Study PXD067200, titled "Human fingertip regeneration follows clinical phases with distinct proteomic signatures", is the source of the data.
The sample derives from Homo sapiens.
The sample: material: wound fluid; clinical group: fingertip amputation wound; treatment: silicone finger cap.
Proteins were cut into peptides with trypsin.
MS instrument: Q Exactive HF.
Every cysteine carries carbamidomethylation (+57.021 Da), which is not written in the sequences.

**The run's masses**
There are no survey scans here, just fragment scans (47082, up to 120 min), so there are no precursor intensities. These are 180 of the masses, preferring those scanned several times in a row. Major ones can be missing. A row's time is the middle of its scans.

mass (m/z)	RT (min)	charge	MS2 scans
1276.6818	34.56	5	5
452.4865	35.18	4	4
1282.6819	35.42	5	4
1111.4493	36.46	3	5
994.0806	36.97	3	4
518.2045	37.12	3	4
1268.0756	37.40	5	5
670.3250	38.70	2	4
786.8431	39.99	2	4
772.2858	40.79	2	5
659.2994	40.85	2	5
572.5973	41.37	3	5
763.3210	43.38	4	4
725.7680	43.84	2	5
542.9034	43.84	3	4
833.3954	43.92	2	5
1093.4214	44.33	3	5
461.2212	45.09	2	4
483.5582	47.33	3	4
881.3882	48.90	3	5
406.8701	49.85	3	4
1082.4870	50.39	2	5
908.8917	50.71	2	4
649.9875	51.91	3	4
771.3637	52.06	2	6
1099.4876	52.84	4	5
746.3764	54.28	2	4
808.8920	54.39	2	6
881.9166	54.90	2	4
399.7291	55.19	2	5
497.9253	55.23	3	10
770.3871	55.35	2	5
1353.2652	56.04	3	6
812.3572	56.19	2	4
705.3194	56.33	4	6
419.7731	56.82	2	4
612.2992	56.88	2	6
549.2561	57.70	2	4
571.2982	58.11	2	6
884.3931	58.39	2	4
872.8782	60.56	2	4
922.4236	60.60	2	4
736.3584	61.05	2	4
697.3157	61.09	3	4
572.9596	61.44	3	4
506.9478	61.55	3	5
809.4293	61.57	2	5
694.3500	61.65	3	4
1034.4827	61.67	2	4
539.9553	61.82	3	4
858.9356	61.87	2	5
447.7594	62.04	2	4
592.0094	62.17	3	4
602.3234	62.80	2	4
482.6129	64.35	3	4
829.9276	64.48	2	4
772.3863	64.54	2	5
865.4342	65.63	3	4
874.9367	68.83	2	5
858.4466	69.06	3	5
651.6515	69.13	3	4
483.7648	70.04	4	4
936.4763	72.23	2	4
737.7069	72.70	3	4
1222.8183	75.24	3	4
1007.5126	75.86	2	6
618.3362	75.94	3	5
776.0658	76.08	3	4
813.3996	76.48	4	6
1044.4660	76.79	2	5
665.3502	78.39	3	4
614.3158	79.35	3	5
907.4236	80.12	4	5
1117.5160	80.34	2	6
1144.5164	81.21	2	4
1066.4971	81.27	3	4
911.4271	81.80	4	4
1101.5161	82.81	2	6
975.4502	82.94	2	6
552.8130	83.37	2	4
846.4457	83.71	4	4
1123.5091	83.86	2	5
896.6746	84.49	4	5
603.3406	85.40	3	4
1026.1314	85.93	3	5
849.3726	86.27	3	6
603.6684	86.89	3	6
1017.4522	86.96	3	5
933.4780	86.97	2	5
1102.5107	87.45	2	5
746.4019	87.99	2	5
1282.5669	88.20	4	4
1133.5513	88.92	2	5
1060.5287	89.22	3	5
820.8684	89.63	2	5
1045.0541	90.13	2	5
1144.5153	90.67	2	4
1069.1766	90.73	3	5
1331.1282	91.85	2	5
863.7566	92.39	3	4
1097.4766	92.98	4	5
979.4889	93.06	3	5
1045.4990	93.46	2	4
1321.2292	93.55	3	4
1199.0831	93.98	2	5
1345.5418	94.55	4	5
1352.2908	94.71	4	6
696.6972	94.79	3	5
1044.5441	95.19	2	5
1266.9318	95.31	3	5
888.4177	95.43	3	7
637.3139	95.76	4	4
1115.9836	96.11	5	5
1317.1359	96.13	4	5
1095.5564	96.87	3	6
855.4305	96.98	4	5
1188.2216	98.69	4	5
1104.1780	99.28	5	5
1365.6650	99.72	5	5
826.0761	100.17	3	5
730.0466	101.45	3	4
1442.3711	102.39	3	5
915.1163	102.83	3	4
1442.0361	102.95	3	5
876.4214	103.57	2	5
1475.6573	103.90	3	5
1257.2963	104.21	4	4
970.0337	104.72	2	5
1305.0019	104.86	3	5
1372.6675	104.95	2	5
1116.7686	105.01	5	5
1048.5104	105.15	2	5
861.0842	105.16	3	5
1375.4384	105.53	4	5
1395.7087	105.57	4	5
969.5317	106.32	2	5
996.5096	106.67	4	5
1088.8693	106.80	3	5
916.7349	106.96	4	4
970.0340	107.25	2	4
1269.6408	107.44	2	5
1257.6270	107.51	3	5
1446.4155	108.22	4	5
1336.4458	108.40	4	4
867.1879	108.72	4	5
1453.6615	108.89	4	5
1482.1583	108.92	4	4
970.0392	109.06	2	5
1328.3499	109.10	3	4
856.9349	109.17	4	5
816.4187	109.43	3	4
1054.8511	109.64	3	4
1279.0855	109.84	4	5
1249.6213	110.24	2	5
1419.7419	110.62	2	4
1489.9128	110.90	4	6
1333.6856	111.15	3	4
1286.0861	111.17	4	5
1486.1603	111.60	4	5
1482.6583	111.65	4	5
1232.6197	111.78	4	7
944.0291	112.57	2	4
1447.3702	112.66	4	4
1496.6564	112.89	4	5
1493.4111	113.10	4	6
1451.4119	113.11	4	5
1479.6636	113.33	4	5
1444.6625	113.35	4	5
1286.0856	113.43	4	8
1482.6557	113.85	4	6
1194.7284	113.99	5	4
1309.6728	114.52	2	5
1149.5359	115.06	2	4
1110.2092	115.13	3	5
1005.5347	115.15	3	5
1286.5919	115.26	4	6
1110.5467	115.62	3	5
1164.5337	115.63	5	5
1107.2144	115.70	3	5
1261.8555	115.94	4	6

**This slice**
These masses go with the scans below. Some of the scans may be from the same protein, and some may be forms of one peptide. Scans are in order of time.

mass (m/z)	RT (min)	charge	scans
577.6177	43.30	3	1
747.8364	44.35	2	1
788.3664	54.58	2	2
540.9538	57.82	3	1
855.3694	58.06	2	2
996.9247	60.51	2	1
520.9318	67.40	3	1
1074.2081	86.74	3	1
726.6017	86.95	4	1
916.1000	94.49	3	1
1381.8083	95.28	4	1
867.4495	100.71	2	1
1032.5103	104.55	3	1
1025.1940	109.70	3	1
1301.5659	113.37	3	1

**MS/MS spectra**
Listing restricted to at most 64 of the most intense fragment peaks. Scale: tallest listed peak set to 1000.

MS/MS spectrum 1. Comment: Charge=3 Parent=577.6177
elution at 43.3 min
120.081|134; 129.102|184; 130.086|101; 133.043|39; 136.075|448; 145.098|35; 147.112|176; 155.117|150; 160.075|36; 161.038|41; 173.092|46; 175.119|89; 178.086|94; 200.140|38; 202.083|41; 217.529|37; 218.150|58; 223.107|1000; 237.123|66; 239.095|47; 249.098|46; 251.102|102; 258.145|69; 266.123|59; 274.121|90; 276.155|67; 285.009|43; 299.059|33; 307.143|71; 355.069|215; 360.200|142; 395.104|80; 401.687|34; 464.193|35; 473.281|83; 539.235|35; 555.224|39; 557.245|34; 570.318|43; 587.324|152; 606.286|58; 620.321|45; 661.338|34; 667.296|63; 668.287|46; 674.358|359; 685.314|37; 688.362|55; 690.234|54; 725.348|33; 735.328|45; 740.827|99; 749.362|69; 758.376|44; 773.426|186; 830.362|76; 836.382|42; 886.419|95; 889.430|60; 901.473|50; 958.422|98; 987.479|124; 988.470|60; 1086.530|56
Annotation:
imm Y	136.08
y1	175.12
b2	274.12
y3	360.20
y4	473.28
b4	539.24
QHQY internal	557.25
y5	587.32
b5	667.30
y6	674.36
y7	773.43
b6	830.36
y8	901.47
b7	958.42
Possible sequences:
* [+43.0058]-VMQHQYQVSNLGQR, 0.85

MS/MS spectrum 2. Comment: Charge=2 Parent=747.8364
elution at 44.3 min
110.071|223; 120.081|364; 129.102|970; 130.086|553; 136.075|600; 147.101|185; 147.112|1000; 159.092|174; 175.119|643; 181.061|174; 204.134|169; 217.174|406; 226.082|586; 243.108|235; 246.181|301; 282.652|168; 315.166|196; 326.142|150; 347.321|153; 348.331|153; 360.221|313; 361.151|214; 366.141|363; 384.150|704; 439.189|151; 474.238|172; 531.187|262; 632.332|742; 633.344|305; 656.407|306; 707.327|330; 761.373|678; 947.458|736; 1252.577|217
Annotation:
y1-H2O	129.10
y1-NH3	130.09
y1	147.11
imm W	159.09
b2-NH3	226.08
b2	243.11
y2	246.18
b3-H2O	326.14
y3	360.22
b4-NH3	384.15
y8 2+	474.24
b5-NH3	531.19
y6	632.33
y7	761.37
y8	947.46
y11	1252.58
Possible sequences:
* QNTGM[+15.9949]WESNANVK, 0.99

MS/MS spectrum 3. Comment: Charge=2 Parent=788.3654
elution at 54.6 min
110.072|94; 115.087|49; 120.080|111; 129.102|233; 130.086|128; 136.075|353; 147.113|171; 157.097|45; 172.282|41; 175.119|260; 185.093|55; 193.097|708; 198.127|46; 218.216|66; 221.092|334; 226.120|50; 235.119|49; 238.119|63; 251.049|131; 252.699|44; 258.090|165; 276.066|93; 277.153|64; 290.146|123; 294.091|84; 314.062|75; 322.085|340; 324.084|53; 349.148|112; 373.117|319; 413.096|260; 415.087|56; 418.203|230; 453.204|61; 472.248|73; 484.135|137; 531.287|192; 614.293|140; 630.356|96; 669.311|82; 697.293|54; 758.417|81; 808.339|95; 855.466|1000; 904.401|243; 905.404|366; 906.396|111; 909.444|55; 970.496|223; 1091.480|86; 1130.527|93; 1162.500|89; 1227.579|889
Annotation:
imm Y	136.08
y1	175.12
a2	193.10
b2	221.09
QP internal	226.12
PC internal	258.09
CD internal	276.07
y2	290.15
b3	349.15
PCD internal	373.12
y3	418.20
y4	531.29
y10 2+	614.29
y5	630.36
y11-H2O 2+	669.31
PCDPQV internal	697.29
y6	758.42
y7	855.47
y8	970.50
y9	1130.53
y10	1227.58
Possible sequences:
* GYQPCDPQVIQDR, 0.99

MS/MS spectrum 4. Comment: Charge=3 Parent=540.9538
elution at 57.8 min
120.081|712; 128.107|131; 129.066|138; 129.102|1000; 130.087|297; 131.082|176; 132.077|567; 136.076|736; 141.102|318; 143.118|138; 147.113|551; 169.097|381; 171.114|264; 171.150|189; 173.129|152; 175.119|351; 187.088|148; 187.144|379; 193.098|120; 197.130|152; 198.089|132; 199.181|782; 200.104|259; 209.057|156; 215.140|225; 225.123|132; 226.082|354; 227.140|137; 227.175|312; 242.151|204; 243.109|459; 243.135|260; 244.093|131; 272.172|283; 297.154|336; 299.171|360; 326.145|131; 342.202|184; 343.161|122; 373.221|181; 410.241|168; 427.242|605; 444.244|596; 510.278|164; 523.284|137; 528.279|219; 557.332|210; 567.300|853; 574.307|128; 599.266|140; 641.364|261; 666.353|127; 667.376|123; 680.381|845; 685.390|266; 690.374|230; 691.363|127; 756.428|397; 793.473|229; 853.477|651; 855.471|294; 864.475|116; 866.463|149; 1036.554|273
Annotation:
y1	175.12
b2-NH3	226.08
b2	243.11
y2	272.17
b3-H2O	326.15
y3	373.22
y4	510.28
y5	567.30
y6	680.38
y7	793.47
y9	1036.55
Possible sequences:
* NQTLQNEILGHTPR, 0.99
Further peaks fit a co-eluting peptide: LLPAQLPAEK (2+, m/z 540.33): y1 147.11, b2 227.18, y4 444.24, y5 557.33, y6 685.39, y7 756.43, y8 853.48

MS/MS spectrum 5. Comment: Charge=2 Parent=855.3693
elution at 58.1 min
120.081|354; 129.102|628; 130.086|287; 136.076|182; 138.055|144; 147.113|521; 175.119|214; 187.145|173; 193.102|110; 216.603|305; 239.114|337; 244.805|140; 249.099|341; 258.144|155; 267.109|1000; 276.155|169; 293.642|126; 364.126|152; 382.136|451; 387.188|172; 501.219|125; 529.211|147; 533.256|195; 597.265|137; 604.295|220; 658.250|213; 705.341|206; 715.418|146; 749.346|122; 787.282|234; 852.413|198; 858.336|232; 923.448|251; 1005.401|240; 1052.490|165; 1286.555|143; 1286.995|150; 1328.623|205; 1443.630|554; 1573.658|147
Annotation:
imm F	120.08
y1-H2O	129.10
y1-NH3	130.09
y1	147.11
a2	239.11
b2-H2O	249.10
y2-H2O	258.14
b2	267.11
y2	276.16
b3-H2O	364.13
b3	382.14
y3-H2O	387.19
b4	529.21
y4	533.26
y5	604.30
b5	658.25
y6	705.34
b6	787.28
y7	852.41
b7	858.34
y8	923.45
b8	1005.40
y9	1052.49
y12	1443.63
Possible sequences:
* HEDFEEAFTAQEEK, 0.99

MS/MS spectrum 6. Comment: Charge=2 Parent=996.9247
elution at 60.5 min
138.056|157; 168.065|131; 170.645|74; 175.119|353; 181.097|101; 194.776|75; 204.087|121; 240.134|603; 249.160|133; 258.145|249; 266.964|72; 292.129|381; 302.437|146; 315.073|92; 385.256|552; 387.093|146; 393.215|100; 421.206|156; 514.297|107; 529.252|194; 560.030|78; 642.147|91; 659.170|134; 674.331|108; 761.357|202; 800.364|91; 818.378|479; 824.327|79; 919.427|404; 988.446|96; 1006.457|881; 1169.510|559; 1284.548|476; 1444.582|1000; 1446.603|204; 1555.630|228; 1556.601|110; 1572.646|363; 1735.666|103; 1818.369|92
Annotation:
y1	175.12
b3-H2O	240.13
b3	258.15
YQ internal	292.13
y3	385.26
a4	393.22
b4	421.21
y4	514.30
y5	674.33
y6	761.36
y7-H2O	800.36
y7	818.38
b7	824.33
y8	919.43
y9-H2O	988.45
y9	1006.46
y10	1169.51
y11	1284.55
y12	1444.58
y13-NH3	1555.63
y13	1572.65
Possible sequences:
* GSLYQCDYSTGSCEPIR, 0.99

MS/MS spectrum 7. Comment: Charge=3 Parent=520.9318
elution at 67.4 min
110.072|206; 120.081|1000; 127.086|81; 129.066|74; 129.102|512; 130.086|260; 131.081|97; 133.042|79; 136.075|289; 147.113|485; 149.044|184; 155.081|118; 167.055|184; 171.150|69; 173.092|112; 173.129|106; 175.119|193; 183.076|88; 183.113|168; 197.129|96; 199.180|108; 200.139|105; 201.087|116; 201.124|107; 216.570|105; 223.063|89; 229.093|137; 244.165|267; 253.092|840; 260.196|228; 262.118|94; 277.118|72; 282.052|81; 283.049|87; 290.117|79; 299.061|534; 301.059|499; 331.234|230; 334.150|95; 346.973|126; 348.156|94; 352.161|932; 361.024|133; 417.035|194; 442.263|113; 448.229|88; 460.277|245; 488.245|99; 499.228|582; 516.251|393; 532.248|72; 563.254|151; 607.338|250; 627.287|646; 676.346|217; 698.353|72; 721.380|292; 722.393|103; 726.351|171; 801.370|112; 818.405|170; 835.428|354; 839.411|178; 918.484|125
Annotation:
imm H	110.07
imm F	120.08
y1-H2O	129.10
y1-NH3	130.09
y1	147.11
EA-CO internal	173.09
EA-H2O internal	183.08
EA internal	201.09
NN internal	229.09
b2	253.09
y2	260.20
NF internal	262.12
FE internal	277.12
y3	331.23
b3-H2O	334.15
FEA internal	348.16
b3	352.16
y4-H2O	442.26
y4	460.28
b4	499.23
y5	607.34
b5	627.29
y6	721.38
b6	726.35
y7-NH3	818.41
y7	835.43
Possible sequences:
* DHVFQVNNFEALK, 0.99

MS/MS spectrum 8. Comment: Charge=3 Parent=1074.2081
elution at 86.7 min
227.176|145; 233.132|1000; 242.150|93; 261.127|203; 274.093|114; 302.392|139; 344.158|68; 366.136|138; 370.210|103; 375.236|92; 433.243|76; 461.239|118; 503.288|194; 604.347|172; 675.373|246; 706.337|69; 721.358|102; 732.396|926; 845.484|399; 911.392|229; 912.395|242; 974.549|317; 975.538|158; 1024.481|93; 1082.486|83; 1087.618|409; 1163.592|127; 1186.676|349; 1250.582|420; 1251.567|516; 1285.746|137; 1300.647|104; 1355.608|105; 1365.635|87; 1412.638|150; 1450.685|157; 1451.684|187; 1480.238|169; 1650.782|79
Annotation:
a2	233.13
LGA internal	242.15
b2	261.13
y3	375.24
PTYV internal	461.24
y5	503.29
y6	604.35
y7	675.37
b6	721.36
y8	732.40
y9	845.48
y11	1087.62
y12	1186.68
y13	1285.75
y29 2+	1480.24
Possible sequences:
* M[+15.9949]LPTYVGSTPHGTEQGDFVVLELGATGASLR with an M+1 precursor, 0.90

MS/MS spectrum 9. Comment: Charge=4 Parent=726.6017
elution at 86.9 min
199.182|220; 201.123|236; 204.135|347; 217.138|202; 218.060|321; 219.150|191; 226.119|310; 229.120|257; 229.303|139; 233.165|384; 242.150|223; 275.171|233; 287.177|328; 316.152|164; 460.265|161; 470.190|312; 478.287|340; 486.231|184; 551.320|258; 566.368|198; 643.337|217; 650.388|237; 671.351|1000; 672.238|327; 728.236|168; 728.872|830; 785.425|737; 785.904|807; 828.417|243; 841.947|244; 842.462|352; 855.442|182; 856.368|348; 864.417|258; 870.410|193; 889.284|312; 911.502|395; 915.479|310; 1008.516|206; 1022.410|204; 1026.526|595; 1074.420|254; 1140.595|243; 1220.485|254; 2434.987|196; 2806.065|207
Annotation:
b2	218.06
SDI internal	316.15
PQED internal	470.19
y3	478.29
y12 2+	671.35
y13 2+	728.87
y14 2+	785.43
y15 2+	841.95
b8	889.28
y16 2+	915.48
b11	1220.49
Possible sequences:
* GCPQEDSDIAFLIDGSGSIIPHDFRR with an M+1 precursor, 0.90

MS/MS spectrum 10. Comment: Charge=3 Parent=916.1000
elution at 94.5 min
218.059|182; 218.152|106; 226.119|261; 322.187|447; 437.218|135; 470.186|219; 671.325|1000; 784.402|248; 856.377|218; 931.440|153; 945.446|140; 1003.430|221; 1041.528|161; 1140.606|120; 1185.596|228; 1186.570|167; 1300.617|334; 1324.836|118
Annotation:
b2	218.06
PQ internal	226.12
y2	322.19
y3	437.22
PQED internal	470.19
y5	671.33
y6	784.40
y9	1041.53
y11	1185.60
y12	1300.62
Possible sequences:
* GCPQEDSDIAFLIDGSGSIIPHDFR, 0.90

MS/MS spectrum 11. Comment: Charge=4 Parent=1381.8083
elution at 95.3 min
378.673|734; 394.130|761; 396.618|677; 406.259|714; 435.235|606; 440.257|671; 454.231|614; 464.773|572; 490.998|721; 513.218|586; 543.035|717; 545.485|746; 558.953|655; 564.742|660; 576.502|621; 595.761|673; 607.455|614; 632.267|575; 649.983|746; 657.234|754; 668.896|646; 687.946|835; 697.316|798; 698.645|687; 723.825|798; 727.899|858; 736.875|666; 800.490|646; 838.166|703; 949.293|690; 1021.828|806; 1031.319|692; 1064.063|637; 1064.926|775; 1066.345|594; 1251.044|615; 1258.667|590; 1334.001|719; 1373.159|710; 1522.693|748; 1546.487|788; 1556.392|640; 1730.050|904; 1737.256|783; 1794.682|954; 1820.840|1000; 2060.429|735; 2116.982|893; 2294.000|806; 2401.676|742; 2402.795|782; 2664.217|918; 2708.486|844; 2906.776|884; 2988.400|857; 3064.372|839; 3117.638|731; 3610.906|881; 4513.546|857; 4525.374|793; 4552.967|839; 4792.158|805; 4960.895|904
Annotation: none made
Possible sequences: unknown

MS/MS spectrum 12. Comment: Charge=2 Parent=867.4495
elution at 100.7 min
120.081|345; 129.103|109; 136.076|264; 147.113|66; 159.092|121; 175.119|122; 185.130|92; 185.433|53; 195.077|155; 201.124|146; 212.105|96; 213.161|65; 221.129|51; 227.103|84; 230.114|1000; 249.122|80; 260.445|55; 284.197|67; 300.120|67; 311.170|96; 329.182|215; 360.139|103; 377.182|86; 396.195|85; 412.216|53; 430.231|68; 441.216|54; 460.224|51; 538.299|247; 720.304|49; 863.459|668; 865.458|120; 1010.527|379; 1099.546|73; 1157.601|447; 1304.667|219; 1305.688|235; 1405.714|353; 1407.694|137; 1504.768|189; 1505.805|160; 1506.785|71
Annotation:
imm F	120.08
imm Y	136.08
y1	175.12
VT internal	201.12
b2-H2O	212.11
TF-CO internal	221.13
b2	230.11
TF internal	249.12
b3-H2O	311.17
b3	329.18
TFF internal	396.20
b4-H2O	412.22
b4	430.23
y4	538.30
y7	863.46
y8	1010.53
y9	1157.60
y10	1304.67
y11	1405.71
y12	1504.77
Possible sequences:
* TQVTFFFPLDLSYR, 0.99

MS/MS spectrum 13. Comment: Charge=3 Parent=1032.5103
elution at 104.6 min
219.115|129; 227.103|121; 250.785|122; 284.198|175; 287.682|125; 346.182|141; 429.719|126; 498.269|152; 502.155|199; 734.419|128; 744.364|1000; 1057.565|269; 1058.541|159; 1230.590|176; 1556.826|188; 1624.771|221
Annotation:
PE internal	227.10
y4	346.18
y8	744.36
y11	1057.57
Possible sequences:
* FCSVLQGTVM[+15.9949]LLAPECDVSLIPSVDGGGR with an M+2 precursor, 0.60

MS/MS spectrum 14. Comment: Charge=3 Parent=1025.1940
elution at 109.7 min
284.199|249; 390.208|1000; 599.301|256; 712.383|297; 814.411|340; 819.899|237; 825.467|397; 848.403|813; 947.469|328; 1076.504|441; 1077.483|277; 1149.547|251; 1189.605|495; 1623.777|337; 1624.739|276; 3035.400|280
Annotation:
LGL internal	284.20
y3	390.21
b7	712.38
b8	825.47
y7	848.40
y8	947.47
y9	1076.50
y10	1189.61
Possible sequences:
* AILEDLGLPLTSDDALM[+15.9949]VLEVCQAVSQR with an M+1 precursor, 0.85

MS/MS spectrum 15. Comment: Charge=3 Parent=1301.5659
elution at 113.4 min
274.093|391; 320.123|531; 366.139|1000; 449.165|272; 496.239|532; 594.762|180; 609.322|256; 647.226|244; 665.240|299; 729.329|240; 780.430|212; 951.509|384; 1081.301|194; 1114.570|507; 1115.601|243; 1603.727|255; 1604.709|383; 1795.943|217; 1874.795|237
Annotation:
b2	320.12
b3	449.17
y4	496.24
y5	609.32
b5-H2O	647.23
b5	665.24
y9	951.51
y10	1114.57
Possible sequences:
* [+27.9949]-YQEDTCYGDAGSAFAVHDLEEDTWYATGILSFDK, 0.40

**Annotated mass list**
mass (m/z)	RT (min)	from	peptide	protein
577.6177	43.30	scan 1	[+43.0058]-VMQHQYQVSNLGQR	ITGAM
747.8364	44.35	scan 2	QNTGM[+15.9949]WESNANVK	ITGAM
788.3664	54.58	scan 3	GYQPCDPQVIQDR	SPTB
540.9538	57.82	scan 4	NQTLQNEILGHTPR	SPTB
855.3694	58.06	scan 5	HEDFEEAFTAQEEK	SPTA1
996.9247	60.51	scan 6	GSLYQCDYSTGSCEPIR	ITGAM
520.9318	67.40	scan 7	DHVFQVNNFEALK	ITGAM
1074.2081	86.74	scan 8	M[+15.9949]LPTYVGSTPHGTEQGDFVVLELGATGASLR with an M+1 precursor	HK3
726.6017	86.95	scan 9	GCPQEDSDIAFLIDGSGSIIPHDFRR with an M+1 precursor	ITGAM
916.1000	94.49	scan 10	GCPQEDSDIAFLIDGSGSIIPHDFR	ITGAM
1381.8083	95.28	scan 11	unlabelled	-
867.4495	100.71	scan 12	TQVTFFFPLDLSYR	ITGAM
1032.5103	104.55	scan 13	FCSVLQGTVM[+15.9949]LLAPECDVSLIPSVDGGGR with an M+2 precursor (uncertain)	HK3, if the peptide is right
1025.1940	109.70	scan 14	AILEDLGLPLTSDDALM[+15.9949]VLEVCQAVSQR with an M+1 precursor	HK3
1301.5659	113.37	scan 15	[+27.9949]-YQEDTCYGDAGSAFAVHDLEEDTWYATGILSFDK (only a guess)	HP, if the peptide is right

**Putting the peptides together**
- Scans 1, 2, 6, 7, 9, 10 and 12: 7 peptides of Integrin alpha-M (ITGAM, P11215). These scans cover residues 61-77, 143-168, 310-322, 437-449, 816-829 and 950-963 of its 1152 residues.
- Scans 3 and 4: 2 peptides of Spectrin beta chain, erythrocytic (SPTB, P11277). These scans cover residues 599-611 and 1520-1533 of its 2137 residues.
- Scans 8 and 14: 2 peptides of Hexokinase-3 (HK3, P52790). These scans cover residues 74-104 and 808-835 of its 923 residues. Scan 13 may belong here too.